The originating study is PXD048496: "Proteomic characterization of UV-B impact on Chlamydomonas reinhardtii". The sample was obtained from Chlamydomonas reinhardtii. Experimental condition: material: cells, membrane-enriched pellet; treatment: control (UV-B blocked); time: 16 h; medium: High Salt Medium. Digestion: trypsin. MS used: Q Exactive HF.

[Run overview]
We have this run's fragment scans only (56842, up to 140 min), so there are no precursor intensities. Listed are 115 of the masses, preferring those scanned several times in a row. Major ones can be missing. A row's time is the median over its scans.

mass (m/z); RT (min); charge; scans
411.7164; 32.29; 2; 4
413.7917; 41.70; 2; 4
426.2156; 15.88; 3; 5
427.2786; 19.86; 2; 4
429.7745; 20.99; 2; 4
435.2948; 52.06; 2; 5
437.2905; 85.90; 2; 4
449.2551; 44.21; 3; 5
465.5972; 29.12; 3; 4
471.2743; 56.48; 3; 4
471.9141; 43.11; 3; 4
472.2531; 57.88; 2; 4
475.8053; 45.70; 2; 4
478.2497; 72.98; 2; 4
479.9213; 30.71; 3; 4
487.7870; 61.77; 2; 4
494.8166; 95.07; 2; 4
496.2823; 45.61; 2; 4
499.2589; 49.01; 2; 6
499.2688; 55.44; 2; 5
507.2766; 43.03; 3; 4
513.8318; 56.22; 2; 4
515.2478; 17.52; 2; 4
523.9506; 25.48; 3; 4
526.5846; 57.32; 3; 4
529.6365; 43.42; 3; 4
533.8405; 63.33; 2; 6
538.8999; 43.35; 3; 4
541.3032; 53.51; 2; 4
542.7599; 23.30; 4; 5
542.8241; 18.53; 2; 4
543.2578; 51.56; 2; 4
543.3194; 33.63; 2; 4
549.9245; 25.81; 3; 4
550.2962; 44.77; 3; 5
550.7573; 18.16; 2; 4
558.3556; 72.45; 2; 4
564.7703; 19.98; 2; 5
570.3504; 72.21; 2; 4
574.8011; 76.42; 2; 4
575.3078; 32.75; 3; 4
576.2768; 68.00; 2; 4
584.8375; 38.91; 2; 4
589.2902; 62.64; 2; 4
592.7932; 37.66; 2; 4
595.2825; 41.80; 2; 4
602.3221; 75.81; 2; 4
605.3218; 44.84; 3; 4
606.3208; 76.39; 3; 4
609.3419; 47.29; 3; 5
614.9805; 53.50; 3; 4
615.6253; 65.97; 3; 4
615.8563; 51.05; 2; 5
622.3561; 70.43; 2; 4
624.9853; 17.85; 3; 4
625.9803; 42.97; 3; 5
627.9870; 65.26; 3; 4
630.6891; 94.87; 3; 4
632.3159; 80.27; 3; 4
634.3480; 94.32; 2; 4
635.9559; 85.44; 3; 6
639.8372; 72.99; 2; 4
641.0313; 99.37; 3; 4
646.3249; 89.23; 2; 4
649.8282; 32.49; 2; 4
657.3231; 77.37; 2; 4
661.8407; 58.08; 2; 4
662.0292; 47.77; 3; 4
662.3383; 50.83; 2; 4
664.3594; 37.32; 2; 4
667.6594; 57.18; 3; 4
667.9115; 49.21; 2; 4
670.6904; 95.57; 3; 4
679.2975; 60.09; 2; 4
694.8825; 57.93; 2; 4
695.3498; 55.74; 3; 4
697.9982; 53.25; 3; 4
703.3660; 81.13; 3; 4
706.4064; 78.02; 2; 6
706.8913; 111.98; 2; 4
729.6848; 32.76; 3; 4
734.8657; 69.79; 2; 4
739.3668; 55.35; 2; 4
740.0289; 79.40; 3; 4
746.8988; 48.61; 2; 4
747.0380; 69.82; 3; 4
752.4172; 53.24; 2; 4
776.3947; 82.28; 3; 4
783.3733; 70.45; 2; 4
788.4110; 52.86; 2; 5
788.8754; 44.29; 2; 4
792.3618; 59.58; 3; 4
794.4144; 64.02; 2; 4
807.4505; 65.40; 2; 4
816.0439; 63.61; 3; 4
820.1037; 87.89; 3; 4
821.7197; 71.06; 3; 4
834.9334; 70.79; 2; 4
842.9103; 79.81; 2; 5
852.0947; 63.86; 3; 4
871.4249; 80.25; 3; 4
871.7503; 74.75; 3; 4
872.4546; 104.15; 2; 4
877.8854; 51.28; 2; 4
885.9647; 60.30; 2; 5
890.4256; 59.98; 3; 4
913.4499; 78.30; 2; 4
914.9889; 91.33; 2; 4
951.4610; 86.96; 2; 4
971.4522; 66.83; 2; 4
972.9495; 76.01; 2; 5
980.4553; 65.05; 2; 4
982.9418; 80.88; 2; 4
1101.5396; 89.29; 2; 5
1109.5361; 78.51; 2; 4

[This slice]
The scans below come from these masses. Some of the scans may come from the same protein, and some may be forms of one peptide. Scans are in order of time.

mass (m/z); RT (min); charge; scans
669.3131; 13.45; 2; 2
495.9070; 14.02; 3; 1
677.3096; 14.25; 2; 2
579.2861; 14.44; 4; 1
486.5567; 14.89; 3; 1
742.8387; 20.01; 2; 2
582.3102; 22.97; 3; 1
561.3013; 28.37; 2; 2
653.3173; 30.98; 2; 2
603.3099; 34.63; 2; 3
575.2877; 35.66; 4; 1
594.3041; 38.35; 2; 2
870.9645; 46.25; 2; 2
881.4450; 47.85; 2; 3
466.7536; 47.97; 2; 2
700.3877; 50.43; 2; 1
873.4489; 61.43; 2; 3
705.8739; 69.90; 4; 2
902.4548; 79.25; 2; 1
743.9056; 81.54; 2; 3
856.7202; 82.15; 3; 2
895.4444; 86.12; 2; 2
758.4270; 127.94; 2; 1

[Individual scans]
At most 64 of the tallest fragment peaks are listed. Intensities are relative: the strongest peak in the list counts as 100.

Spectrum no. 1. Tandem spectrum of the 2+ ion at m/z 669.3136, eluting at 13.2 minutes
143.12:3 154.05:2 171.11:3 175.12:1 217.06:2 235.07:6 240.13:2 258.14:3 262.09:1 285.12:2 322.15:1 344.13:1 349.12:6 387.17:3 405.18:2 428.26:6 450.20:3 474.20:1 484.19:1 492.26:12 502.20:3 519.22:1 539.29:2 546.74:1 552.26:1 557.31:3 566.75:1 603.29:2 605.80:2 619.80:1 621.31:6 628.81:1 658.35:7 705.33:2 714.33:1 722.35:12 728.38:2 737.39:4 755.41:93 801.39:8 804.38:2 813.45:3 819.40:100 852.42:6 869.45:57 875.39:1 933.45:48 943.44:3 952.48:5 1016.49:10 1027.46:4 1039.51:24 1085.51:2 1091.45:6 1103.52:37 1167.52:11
Possible peptides:
1) AVSM[Oxidation]NPTEGLM[Oxidation]R - very strong
Source protein: ATP synthase subunit beta, chloroplastic (atpB, P06541)
Annotated peaks: {"a2": 143.12, "b2": 171.11, "y1": 175.12, "internal-SM[Oxidation]-H2O": 217.06, "internal-SM[Oxidation]": 235.07, "b3-H2O": 240.13, "b3": 258.14, "internal-M[Oxidation]N": 262.09, "y2": 322.15, "internal-SM[Oxidation]N": 349.12, "b4-H2O": 387.17, "b4": 405.18, "y4-CH4SO": 428.26, "y4": 492.26, "b5-NH3": 502.20, "b5": 519.22, "y5-CH4SO": 557.31, "y5-H2O": 603.29, "y5": 621.31, "y6-CH4SO": 658.35, "y6": 722.35, "y7-CH4SO": 755.41, "y7-H2O": 801.39, "y7": 819.40, "y8-CH4SO": 869.45, "y8": 933.45, "b10-CH4SO": 952.48, "y9-CH4SO": 1016.49, "y10-CH4SO": 1103.52, "y10": 1167.52}

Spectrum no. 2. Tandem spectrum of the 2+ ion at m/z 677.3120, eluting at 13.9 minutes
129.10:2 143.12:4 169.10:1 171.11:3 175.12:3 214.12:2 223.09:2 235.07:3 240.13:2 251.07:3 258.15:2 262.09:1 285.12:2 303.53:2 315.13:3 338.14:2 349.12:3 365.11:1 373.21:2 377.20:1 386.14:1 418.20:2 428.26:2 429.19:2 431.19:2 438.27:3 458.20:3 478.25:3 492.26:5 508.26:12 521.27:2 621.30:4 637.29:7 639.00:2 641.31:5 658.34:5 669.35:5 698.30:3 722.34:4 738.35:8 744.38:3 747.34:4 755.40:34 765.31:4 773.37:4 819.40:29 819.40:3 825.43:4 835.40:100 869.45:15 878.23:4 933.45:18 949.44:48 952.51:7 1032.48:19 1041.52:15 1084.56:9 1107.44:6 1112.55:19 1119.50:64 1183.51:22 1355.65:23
Against scan 1, this peptide measures about 16.00 Da heavier. Recurring here: scan 1's b2, b3 and y1. Shifted by that mass: that scan's y2 to 338.14, y4 to 508.26, y5 to 637.29, y6 to 738.35, y7 to 835.40.
Possible peptides:
1) AVSM[Oxidation]NPTEGLM[Dioxidation]R - strong
Source protein: ATP synthase subunit beta, chloroplastic (atpB, P06541)
Annotated peaks: {"a2": 143.12, "b2": 171.11, "y1": 175.12, "b3-H2O": 240.13, "b3": 258.15, "y2": 338.14, "internal-SM[Oxidation]N": 349.12, "y7 2+": 418.20, "y4": 508.26, "y5": 637.29, "y6": 738.35, "y7": 835.40, "y8": 949.44, "y9-CH4SO": 1032.48, "y10-CH4SO": 1119.50, "y10": 1183.51}

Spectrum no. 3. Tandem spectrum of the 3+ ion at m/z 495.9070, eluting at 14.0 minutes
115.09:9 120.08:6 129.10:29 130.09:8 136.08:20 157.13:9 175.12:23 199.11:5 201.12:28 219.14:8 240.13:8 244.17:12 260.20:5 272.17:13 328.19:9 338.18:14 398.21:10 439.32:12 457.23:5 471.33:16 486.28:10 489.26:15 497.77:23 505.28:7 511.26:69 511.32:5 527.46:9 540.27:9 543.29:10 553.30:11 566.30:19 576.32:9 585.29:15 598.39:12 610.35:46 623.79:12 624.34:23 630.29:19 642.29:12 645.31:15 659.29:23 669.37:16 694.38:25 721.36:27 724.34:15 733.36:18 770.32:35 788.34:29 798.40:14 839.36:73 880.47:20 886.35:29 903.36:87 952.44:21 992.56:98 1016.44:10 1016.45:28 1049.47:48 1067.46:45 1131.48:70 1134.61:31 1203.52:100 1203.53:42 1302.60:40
Possible peptides:
1) AAIVDIDENM[Oxidation]NHK - very strong
Source protein: Serine/threonine-protein phosphatase (CHLRE_09g391023v5, A0A2K3DE67)
Annotated peaks: {"a2": 115.09, "y1-H2O": 129.10, "y1-NH3": 130.09, "internal-IVD": 328.19, "y3": 398.21, "y5": 659.29, "y6-CH4SO": 724.34, "y6-H2O": 770.32, "y6": 788.34, "y7-CH4SO": 839.36, "y7-NH3": 886.35, "y7": 903.36, "y8": 1016.45, "y9": 1131.48}

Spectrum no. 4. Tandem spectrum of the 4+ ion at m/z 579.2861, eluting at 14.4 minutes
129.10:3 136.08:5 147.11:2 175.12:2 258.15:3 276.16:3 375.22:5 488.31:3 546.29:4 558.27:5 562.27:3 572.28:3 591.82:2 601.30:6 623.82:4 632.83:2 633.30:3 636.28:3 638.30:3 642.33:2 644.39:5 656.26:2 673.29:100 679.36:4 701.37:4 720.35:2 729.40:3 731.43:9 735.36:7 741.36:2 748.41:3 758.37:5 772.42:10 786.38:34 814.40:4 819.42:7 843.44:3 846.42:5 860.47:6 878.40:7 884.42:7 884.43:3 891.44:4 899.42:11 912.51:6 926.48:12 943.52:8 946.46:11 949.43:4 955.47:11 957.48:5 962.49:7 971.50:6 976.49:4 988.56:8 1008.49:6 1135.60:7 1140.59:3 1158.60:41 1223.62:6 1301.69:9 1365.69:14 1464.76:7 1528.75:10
Possible peptides:
1) TREGNDLYTEM[Oxidation]KESGVIVEK - very strong
Source protein: ATP synthase subunit beta, chloroplastic (atpB, P06541)
Annotated peaks: {"y1-H2O": 129.10, "imm. Y": 136.08, "y1": 147.11, "y2-H2O": 258.15, "y2": 276.16, "y3": 375.22, "y4": 488.31, "b5": 558.27, "y11-H2O 2+": 623.82, "y11 2+": 632.83, "y6": 644.39, "b6-NH3": 656.26, "b6": 673.29, "y7": 731.43, "b7": 786.38, "y8-NH3": 843.44, "y8": 860.47, "b8": 949.43, "y17-H2O 2+": 955.47, "y9": 988.56, "y10": 1135.60, "y12-CH4SO": 1301.69, "y12": 1365.69, "y13-CH4SO": 1464.76, "y13": 1528.75}

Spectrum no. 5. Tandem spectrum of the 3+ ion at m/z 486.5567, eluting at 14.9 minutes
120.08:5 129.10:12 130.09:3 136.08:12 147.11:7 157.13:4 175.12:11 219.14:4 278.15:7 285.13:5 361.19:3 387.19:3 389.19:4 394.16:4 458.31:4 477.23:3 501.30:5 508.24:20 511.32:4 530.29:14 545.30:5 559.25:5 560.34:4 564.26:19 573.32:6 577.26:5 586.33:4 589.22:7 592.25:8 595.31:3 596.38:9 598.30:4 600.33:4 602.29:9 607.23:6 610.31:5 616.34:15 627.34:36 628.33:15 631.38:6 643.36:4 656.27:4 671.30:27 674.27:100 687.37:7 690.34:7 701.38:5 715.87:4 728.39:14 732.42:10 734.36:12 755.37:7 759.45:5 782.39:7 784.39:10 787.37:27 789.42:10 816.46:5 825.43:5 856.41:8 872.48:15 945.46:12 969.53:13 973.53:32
Possible peptides:
1) TREGN[Deamidated]DLYTEMK - strong
Source protein: ATP synthase subunit beta, chloroplastic (atpB, P06541)
Annotated peaks: {"y1-H2O": 129.10, "y1-NH3": 130.09, "imm. Y": 136.08, "y1": 147.11, "y2": 278.15, "b3": 387.19, "y3-H2O": 389.19, "internal-YTE": 394.16, "y4": 508.24, "b5": 559.25, "y10-NH3 2+": 592.25, "b11 2+": 656.27, "y5": 671.30, "b6": 674.27, "y6": 784.39, "b7": 787.37}

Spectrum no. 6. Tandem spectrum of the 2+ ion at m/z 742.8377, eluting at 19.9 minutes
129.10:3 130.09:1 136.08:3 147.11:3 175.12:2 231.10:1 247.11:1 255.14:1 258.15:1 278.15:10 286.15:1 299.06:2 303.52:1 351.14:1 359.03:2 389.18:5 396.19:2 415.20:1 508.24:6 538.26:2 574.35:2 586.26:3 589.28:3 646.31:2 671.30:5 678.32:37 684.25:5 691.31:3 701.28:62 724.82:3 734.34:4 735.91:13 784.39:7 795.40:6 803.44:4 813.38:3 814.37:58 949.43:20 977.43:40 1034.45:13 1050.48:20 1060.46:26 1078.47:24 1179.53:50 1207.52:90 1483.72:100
Relative to scan 5, this peptide measures about 27.01 Da heavier. The peaks in common include scan 5's y1, y2, y4, y5 and y6. Shifted by that mass: scan 5's b5 to 586.26, b6 to 701.28, b7 to 814.37.
Possible peptides:
1) [Formyl]-TREGNDLYTEMK - strong
Source protein: ATP synthase subunit beta, chloroplastic (atpB, P06541)
Annotated peaks: {"y1-H2O": 129.10, "y1-NH3": 130.09, "imm. Y": 136.08, "y1": 147.11, "internal-TE": 231.10, "y2": 278.15, "b2": 286.15, "b6 2+": 351.14, "y3-H2O": 389.18, "b3": 415.20, "y4": 508.24, "b5": 586.26, "y5": 671.30, "y11 2+": 678.32, "b6-NH3": 684.25, "b6": 701.28, "y6": 784.39, "b7": 814.37, "a8": 949.43, "b8": 977.43, "a9": 1050.48, "b9-H2O": 1060.46, "b9": 1078.47, "a10": 1179.53, "b10": 1207.52}

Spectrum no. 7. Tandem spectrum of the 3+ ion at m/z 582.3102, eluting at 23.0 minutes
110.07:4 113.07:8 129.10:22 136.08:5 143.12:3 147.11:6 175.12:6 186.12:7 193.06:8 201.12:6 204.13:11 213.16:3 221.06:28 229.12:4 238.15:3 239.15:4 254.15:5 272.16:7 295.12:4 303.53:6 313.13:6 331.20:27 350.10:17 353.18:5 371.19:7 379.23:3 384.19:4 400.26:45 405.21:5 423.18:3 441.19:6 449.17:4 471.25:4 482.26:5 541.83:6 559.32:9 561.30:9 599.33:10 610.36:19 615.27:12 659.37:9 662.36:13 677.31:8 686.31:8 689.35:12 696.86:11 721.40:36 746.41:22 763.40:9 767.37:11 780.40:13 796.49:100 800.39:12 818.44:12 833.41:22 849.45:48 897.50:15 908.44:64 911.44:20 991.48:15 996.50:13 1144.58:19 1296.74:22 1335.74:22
Possible peptides:
1) GM[Dioxidation]EVVDTGKPLSVPVGK - strong
Source protein: ATP synthase subunit beta, chloroplastic (atpB, P06541)
Annotated peaks: {"y1-H2O": 129.10, "y1": 147.11, "y2-H2O": 186.12, "a2": 193.06, "y2": 204.13, "b2": 221.06, "internal-PVG": 254.15, "b3": 350.10, "y4": 400.26, "b4": 449.17, "y11 2+": 541.83, "y8": 796.49, "y13": 1296.74}

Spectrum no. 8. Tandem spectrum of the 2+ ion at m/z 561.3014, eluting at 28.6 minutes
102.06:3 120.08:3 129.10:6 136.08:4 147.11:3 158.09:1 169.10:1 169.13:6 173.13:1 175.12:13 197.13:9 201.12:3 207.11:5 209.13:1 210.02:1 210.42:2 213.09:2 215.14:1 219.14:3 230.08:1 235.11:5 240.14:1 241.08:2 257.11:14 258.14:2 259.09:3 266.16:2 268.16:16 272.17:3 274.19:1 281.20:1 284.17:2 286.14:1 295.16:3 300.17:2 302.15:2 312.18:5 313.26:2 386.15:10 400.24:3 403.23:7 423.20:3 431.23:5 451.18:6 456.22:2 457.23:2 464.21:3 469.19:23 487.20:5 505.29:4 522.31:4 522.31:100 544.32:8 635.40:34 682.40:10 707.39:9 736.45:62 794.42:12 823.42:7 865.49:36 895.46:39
Possible peptides:
1) [Formyl]-VEETLPIHR - strong
Source protein: ATP synthase subunit beta, chloroplastic (atpB, P06541)
Annotated peaks: {"imm. E": 102.06, "y1-NH3": 158.09, "y1": 175.12, "internal-TL-H2O": 197.13, "internal-TL": 215.14, "internal-EE-H2O": 241.08, "b2": 257.11, "internal-EE": 259.09, "y2": 312.18, "b3": 386.15, "b4-H2O": 469.19, "b4": 487.20, "y4-NH3": 505.29, "y4": 522.31, "y5": 635.40, "y6": 736.45, "y7": 865.49}

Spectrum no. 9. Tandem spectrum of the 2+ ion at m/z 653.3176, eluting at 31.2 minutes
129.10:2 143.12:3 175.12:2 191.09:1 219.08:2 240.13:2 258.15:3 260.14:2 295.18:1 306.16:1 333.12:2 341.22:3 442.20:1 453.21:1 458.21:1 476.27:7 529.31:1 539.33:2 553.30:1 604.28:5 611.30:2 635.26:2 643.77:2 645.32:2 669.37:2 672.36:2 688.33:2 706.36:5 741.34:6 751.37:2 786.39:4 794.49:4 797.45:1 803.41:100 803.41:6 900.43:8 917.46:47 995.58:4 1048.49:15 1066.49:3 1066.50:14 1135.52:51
Relative to scan 1, this peptide measures about 31.99 Da lighter. Shared peaks include that scan's b3 and y1. Shifted by that mass: that scan's y10 to 1135.52.
Possible peptides:
1) AVSMNPTEGLMR - very strong
Source protein: ATP synthase subunit beta, chloroplastic (atpB, P06541)
Annotated peaks: {"a2": 143.12, "y1": 175.12, "internal-SM-CO": 191.09, "internal-SM": 219.08, "b3-H2O": 240.13, "b3": 258.15, "y2": 306.16, "internal-SMN": 333.12, "y4": 476.27, "y6": 706.36, "y7-NH3": 786.39, "y7": 803.41, "y8-NH3": 900.43, "y8": 917.46, "y9": 1048.49, "y10": 1135.52}

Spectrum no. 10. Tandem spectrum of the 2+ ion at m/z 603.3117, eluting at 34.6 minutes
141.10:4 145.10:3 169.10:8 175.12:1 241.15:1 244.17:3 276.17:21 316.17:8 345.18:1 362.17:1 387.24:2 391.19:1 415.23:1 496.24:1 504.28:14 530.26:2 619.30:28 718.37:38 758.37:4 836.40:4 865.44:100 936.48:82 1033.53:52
Possible peptides:
1) TAPAFVDLDTR - very strong
Source protein: ATP synthase subunit beta, chloroplastic (atpB, P06541)
Annotated peaks: {"internal-AP-CO": 141.10, "a2": 145.10, "internal-AP": 169.10, "y1": 175.12, "y2": 276.17, "internal-PAF": 316.17, "internal-FVD": 362.17, "y3": 391.19, "internal-PAFV": 415.23, "y4": 504.28, "internal-PAFVD": 530.26, "y5": 619.30, "y6": 718.37, "y7": 865.44, "y8": 936.48, "y9": 1033.53}

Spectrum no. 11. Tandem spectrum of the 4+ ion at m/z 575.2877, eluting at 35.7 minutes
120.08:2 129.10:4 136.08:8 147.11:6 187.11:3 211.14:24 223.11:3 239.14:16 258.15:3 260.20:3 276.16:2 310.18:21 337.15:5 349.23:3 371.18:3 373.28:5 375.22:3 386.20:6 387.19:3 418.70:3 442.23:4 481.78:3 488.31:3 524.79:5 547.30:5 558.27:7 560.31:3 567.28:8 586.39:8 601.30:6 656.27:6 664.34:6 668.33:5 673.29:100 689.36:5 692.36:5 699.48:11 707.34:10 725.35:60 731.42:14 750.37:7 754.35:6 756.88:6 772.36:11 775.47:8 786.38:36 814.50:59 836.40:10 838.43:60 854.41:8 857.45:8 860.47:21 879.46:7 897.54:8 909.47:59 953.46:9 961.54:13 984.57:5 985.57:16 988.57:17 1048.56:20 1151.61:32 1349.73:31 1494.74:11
Against scan 4, this peptide measures about 15.99 Da lighter. The peaks in common include that scan's b7, y1, y2, y3, y4, y7, y8 and y9.
Possible peptides:
1) TREGNDLYTEMKESGVIVEK - very strong
Source protein: ATP synthase subunit beta, chloroplastic (atpB, P06541)
Annotated peaks: {"y1-H2O": 129.10, "imm. Y": 136.08, "y1": 147.11, "y2-H2O": 258.15, "y2": 276.16, "b6 2+": 337.15, "y3": 375.22, "y4": 488.31, "b5": 558.27, "y10 2+": 560.31, "b6-NH3": 656.27, "b6": 673.29, "y7": 731.42, "y13 2+": 756.88, "b7": 786.38, "y8": 860.47, "b17-H2O 2+": 953.46, "y9": 988.57, "y13-H2O": 1494.74}
Apparently also in the isolation window: VSM[Oxidation]DLNVLIK (2+), giving b2 187.11, y2 260.20, y3 373.28, y5 586.39, y6 699.48, y7 814.50, y8 961.54

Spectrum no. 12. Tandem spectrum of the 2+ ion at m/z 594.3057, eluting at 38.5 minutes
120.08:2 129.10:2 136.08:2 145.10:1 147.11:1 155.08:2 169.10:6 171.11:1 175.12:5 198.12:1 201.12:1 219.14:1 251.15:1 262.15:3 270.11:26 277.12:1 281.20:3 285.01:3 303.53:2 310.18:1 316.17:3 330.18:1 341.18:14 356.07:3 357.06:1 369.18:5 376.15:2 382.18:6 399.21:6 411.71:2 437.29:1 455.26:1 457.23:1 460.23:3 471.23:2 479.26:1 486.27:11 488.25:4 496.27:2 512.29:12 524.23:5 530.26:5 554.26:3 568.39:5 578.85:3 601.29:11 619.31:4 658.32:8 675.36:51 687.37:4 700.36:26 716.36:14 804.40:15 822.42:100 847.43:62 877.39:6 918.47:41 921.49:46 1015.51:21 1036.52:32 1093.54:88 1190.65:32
Relative to scan 10, this peptide measures about 18.01 Da lighter. The peaks in common include that scan's y1. Shifted by that mass: scan 10's y4 to 486.27, y5 to 601.29, y6 to 700.36, y7 to 847.43, y8 to 918.47.
Possible peptides:
1) TAPAFVDLD[Dehydrated]TR - moderate
2) TAPAFVDLDT[Dehydrated]R - very weak
The site of the modification is ambiguous.
Source protein: ATP synthase subunit beta, chloroplastic (atpB, P06541)
Annotated peaks, assuming the first: {"imm. F": 120.08, "a2": 145.10, "b2-H2O": 155.08, "y1": 175.12, "internal-PAF": 316.17, "b4": 341.18, "y4": 486.27, "b5": 488.25, "internal-PAFVD": 530.26, "y5": 601.29, "y6": 700.36, "y7": 847.43, "y8": 918.47, "y9": 1015.51}

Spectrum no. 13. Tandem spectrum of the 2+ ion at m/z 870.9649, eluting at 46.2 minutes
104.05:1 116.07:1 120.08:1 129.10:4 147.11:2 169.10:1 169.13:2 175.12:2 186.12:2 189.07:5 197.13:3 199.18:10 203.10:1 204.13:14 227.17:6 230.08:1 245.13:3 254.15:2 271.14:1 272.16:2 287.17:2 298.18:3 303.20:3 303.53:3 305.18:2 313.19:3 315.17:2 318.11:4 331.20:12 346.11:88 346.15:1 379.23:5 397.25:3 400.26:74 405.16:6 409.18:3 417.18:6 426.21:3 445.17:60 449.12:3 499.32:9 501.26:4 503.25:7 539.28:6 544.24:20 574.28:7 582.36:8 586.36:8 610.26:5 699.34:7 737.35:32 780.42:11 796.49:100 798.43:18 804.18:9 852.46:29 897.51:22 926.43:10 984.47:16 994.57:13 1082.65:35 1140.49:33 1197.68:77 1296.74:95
Compared with scan 7, this peptide measures about 3.99 Da lighter. The peaks in common include scan 7's y1, y2, y4 and y8. Moved by the same mass: scan 7's b3 to 346.11, b4 to 445.17.
Possible peptides:
1) [Formyl]-GMEVVDTGKPLSVPVGK - strong
Source protein: ATP synthase subunit beta, chloroplastic (atpB, P06541)
Annotated peaks: {"imm. M": 104.05, "y1-H2O": 129.10, "y1": 147.11, "internal-VP-CO": 169.13, "y2-H2O": 186.12, "a2": 189.07, "internal-VP": 197.13, "y2": 204.13, "internal-PVG": 254.15, "internal-TGK": 287.17, "internal-PLS": 298.18, "y3": 303.20, "a3": 318.11, "b3": 346.11, "y4": 400.26, "a4": 417.18, "b4": 445.17, "y5": 499.32, "b5": 544.24, "y6": 586.36, "y8": 796.49, "y11": 1082.65, "y12": 1197.68}

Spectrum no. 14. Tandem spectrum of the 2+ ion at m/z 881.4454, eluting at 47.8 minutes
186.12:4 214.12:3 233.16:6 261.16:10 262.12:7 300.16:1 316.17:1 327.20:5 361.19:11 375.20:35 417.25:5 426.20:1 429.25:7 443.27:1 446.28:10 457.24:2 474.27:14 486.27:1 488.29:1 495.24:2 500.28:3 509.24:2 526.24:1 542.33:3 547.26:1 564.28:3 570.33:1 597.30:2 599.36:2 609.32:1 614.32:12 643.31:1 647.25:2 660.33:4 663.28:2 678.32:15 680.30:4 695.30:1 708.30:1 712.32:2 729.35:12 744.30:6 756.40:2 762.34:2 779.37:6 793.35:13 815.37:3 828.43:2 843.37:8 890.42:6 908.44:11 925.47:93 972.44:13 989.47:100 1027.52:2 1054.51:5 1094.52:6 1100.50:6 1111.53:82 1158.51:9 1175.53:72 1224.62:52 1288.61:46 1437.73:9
Possible peptides:
1) IFNVLGEPVDNM[Oxidation]GNVK - very strong
Source protein: ATP synthase subunit beta, chloroplastic (atpB, P06541)
Annotated peaks: {"internal-NV-CO": 186.12, "internal-NV": 214.12, "a2": 233.16, "b2": 261.16, "internal-FN": 262.12, "internal-LGE": 300.16, "internal-NVL": 327.20, "internal-FNV": 361.19, "b3": 375.20, "y4": 417.25, "internal-PVDN": 426.20, "a4": 446.28, "b4-NH3": 457.24, "b4": 474.27, "y9 2+": 495.24, "y5-CH4SO": 500.28, "y5": 564.28, "b5-NH3": 570.33, "y6-CH4SO": 614.32, "y6": 678.32, "y7-CH4SO": 729.35, "b7-NH3": 756.40, "y7": 793.35, "y9-CH4SO": 925.47, "y9-NH3": 972.44, "y9": 989.47, "y10-CH4SO": 1054.51, "y10-H2O": 1100.50, "y11-CH4SO": 1111.53, "y11-NH3": 1158.51, "y11": 1175.53, "y12-CH4SO": 1224.62, "y12": 1288.61, "y14-CH4SO": 1437.73}

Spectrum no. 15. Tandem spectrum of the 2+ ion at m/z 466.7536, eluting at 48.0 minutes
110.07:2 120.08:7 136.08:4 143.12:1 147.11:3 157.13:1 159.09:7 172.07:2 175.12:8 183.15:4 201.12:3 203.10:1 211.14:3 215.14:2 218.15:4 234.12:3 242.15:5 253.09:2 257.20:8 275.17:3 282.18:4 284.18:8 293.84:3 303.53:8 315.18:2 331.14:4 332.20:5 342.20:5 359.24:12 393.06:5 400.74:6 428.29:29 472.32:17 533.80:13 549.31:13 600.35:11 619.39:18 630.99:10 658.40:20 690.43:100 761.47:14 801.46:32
Possible peptides: unknown

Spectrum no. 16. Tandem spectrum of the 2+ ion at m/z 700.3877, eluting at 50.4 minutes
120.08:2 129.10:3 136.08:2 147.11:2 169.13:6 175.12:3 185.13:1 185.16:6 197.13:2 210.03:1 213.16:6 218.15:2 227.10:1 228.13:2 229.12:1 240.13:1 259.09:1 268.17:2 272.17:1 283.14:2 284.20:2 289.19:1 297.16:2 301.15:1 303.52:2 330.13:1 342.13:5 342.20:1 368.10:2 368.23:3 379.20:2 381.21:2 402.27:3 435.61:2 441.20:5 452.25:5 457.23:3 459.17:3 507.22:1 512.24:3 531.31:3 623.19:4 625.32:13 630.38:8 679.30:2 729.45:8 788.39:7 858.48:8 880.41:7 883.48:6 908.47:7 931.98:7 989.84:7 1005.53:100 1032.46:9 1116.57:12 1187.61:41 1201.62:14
Possible peptides:
1) VLAEEEVVELAAK - very strong
Source protein: Serine/threonine-protein phosphatase (CHLRE_09g391023v5, A0A2K3DE67)
Annotated peaks: {"y1-H2O": 129.10, "y1": 147.11, "a2": 185.16, "b2": 213.16, "y2": 218.15, "b3": 284.20, "y3": 289.19, "internal-AEE": 330.13, "internal-VEL": 342.20, "y4": 402.27, "y5": 531.31, "y6": 630.38, "y7": 729.45, "y8": 858.48, "y10": 1116.57, "y11": 1187.61}
Apparently also in the isolation window: AGAPVPEDVLAYAK (2+), giving b4 297.16, y3 381.21, y8 908.47, y9 1005.53

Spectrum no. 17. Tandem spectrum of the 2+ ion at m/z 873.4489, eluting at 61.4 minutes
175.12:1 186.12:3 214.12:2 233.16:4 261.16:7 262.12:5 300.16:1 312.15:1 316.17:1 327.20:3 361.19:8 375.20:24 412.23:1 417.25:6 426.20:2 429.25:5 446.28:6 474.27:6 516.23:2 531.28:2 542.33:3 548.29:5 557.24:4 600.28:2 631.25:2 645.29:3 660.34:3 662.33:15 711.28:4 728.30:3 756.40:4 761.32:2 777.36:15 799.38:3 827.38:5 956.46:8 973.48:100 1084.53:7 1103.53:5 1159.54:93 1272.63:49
Relative to scan 14, the neutral mass is about 15.99 Da lighter. Recurring here: that scan's b2, b3, b4 and y4. Shifted by that mass: scan 14's y5 to 548.29, y6 to 662.33, y7 to 777.36, y9 to 973.48, y11 to 1159.54.
Possible peptides:
1) IFNVLGEPVDNMGNVK - very strong
Source protein: ATP synthase subunit beta, chloroplastic (atpB, P06541)
Annotated peaks: {"internal-NV-CO": 186.12, "internal-NV": 214.12, "a2": 233.16, "b2": 261.16, "internal-FN": 262.12, "internal-LGE": 300.16, "internal-PVD": 312.15, "internal-NVL": 327.20, "internal-FNV": 361.19, "b3": 375.20, "y4": 417.25, "internal-PVDN": 426.20, "a4": 446.28, "b4": 474.27, "y5": 548.29, "internal-PVDNM": 557.24, "y6": 662.33, "b7-NH3": 756.40, "y7": 777.36, "y9-NH3": 956.46, "y9": 973.48, "y11": 1159.54, "y12": 1272.63}

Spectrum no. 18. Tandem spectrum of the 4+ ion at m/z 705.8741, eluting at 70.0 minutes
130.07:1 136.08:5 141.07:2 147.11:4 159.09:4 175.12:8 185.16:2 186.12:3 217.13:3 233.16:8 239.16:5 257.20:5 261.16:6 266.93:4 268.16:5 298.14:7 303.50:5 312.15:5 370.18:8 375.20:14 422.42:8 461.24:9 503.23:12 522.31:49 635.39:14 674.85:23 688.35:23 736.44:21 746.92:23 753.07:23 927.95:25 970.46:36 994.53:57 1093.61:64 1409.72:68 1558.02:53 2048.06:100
Compared with scan 17, the neutral mass is about 1074.58 Da heavier. Shared peaks include scan 17's b2 and b3. Shifted by that mass: that scan's y9 to 2048.06 (y18 here).
Possible peptides:
1) IFNVLGEPVDNMGNVKVEETLPIHR - strong
Source protein: ATP synthase subunit beta, chloroplastic (atpB, P06541)
Annotated peaks: {"y1": 175.12, "a2": 233.16, "b2": 261.16, "internal-PVD": 312.15, "b3": 375.20, "y4": 522.31, "y5": 635.39, "y6": 736.44, "y8": 994.53, "y9": 1093.61, "y18": 2048.06}

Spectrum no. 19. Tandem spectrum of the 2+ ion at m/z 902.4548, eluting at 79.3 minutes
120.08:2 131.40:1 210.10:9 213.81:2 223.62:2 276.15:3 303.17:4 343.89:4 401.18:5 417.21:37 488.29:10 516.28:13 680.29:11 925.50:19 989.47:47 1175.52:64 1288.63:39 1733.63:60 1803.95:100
Possible peptides:
1) [Acetyl]-IFNVLGEPVDNM[Oxidation]GNVK - weak
Source protein: ATP synthase subunit beta, chloroplastic (atpB, P06541), if the peptide is right
Annotated peaks: {"imm. F": 120.08, "b2": 303.17, "b3": 417.21, "a4": 488.29, "b4": 516.28, "y9": 989.47, "y11": 1175.52, "y12": 1288.63}

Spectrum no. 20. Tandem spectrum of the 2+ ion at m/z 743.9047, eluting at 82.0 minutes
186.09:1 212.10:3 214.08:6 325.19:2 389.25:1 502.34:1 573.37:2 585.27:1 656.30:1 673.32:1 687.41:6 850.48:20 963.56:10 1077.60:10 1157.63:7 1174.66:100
Possible peptides:
1) [Formyl]-GQVPNIYNALTIR - strong
Source protein: ATP synthase subunit beta, chloroplastic (atpB, P06541)
Annotated peaks: {"a2": 186.09, "internal-PN": 212.10, "b2": 214.08, "internal-QVP": 325.19, "y3": 389.25, "y4": 502.34, "y5": 573.37, "y6": 687.41, "y7": 850.48, "y8": 963.56, "y9": 1077.60, "y10-NH3": 1157.63, "y10": 1174.66}

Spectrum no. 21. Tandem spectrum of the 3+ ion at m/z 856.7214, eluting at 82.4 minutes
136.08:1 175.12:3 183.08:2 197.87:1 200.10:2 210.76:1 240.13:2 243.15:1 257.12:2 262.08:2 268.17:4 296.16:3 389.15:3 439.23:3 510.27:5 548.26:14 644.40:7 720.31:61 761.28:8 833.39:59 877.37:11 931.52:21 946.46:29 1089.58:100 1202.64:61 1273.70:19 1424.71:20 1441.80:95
Possible peptides:
1) NSAGTEM[Oxidation]AVTC[Carbamidomethyl]EVQQLLGDNC[Carbamidomethyl]VR - strong
Source protein: ATP synthase subunit beta, chloroplastic (atpB, P06541)
Annotated peaks: {"y1": 175.12, "y4": 548.26, "y6": 720.31, "b8-NH3": 761.28, "y7": 833.39, "b9": 877.37}

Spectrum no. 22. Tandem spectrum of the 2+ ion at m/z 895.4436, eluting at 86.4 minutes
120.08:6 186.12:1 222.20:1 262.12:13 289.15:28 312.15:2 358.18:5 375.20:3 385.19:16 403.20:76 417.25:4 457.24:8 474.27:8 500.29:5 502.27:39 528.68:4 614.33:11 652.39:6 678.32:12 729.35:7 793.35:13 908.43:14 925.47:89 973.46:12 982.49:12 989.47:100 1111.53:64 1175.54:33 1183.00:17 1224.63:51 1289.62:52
Compared with scan 14, this peptide measures about 28.00 Da heavier. Recurring here: scan 14's y4, y6, y7, y9 and y11. Shifted by that mass: that scan's b2 to 289.15, b3 to 403.20, b4 to 502.27.
Possible peptides:
1) [Formyl]-IFNVLGEPVDNM[Oxidation]GNVK - strong
Source protein: ATP synthase subunit beta, chloroplastic (atpB, P06541)
Annotated peaks: {"imm. F": 120.08, "internal-FN": 262.12, "b2": 289.15, "internal-PVD": 312.15, "a3": 375.20, "b3-H2O": 385.19, "b3": 403.20, "y4": 417.25, "a4": 474.27, "y5-CH4SO": 500.29, "b4": 502.27, "y6-CH4SO": 614.33, "y6": 678.32, "y7": 793.35, "y9-CH4SO": 925.47, "y9": 989.47, "y11-CH4SO": 1111.53, "y11": 1175.54, "y12-CH4SO": 1224.63}

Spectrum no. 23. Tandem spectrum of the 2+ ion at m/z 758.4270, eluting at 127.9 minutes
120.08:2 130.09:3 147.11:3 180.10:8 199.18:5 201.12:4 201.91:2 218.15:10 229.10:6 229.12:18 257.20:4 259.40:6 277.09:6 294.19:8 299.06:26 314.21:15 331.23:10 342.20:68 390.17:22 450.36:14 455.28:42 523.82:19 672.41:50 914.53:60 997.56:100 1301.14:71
Possible peptides:
1) [Formyl]-TVLIM[Oxidation]ELINNIAK - strong
Source protein: ATP synthase subunit beta, chloroplastic (atpB, P06541)
Annotated peaks: {"y1-NH3": 130.09, "y1": 147.11, "a2": 201.12, "y2": 218.15, "b2": 229.12, "internal-M[Oxidation]E": 277.09, "a3": 314.21, "y3": 331.23, "b3": 342.20, "internal-IM[Oxidation]E": 390.17, "b4": 455.28, "y6": 672.41, "y8": 914.53}

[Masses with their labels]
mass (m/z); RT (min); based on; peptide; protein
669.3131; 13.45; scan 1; AVSM[Oxidation]NPTEGLM[Oxidation]R; atpB
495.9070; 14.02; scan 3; AAIVDIDENM[Oxidation]NHK; Serine/threonine-protein phosphatase (A0A2K3DE67)
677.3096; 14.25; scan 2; AVSM[Oxidation]NPTEGLM[Dioxidation]R; atpB
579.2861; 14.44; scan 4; TREGNDLYTEM[Oxidation]KESGVIVEK; atpB
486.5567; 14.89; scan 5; TREGN[Deamidated]DLYTEMK; atpB
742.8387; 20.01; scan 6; [Formyl]-TREGNDLYTEMK; atpB
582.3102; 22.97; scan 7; GM[Dioxidation]EVVDTGKPLSVPVGK; atpB
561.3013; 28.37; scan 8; [Formyl]-VEETLPIHR; atpB
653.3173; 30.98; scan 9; AVSMNPTEGLMR; atpB
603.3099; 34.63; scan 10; TAPAFVDLDTR; atpB
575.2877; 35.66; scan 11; TREGNDLYTEMKESGVIVEK; atpB
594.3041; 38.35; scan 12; TAPAFVDLD[Dehydrated]TR (site uncertain); atpB
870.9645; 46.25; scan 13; [Formyl]-GMEVVDTGKPLSVPVGK; atpB
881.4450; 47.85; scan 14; IFNVLGEPVDNM[Oxidation]GNVK; atpB
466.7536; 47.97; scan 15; not assigned; -
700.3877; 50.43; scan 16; VLAEEEVVELAAK; Serine/threonine-protein phosphatase (A0A2K3DE67)
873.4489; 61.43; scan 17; IFNVLGEPVDNMGNVK; atpB
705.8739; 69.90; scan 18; IFNVLGEPVDNMGNVKVEETLPIHR; atpB
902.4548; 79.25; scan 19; [Acetyl]-IFNVLGEPVDNM[Oxidation]GNVK (only a guess); atpB, if the peptide is right
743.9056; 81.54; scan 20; [Formyl]-GQVPNIYNALTIR; atpB
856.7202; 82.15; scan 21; NSAGTEM[Oxidation]AVTC[Carbamidomethyl]EVQQLLGDNC[Carbamidomethyl]VR; atpB
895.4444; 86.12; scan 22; [Formyl]-IFNVLGEPVDNM[Oxidation]GNVK; atpB
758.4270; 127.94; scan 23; [Formyl]-TVLIM[Oxidation]ELINNIAK; atpB

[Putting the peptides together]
- Scans 1, 2, 4, 5, 6, 7, 8, 9, 10, 11, 12, 13, 14, 17, 18, 20, 21, 22 and 23: 11 peptides of ATP synthase subunit beta, chloroplastic (atpB, P06541). These scans cover residues 28-40, 43-94, 100-135, 169-181 and 196-215 of its 481 residues. Scan 19 may belong here too.
- Scans 3 and 16: 2 peptides of Serine/threonine-protein phosphatase (CHLRE_09g391023v5, A0A2K3DE67). These scans cover residues 26-38 and 277-289 of its 315 residues.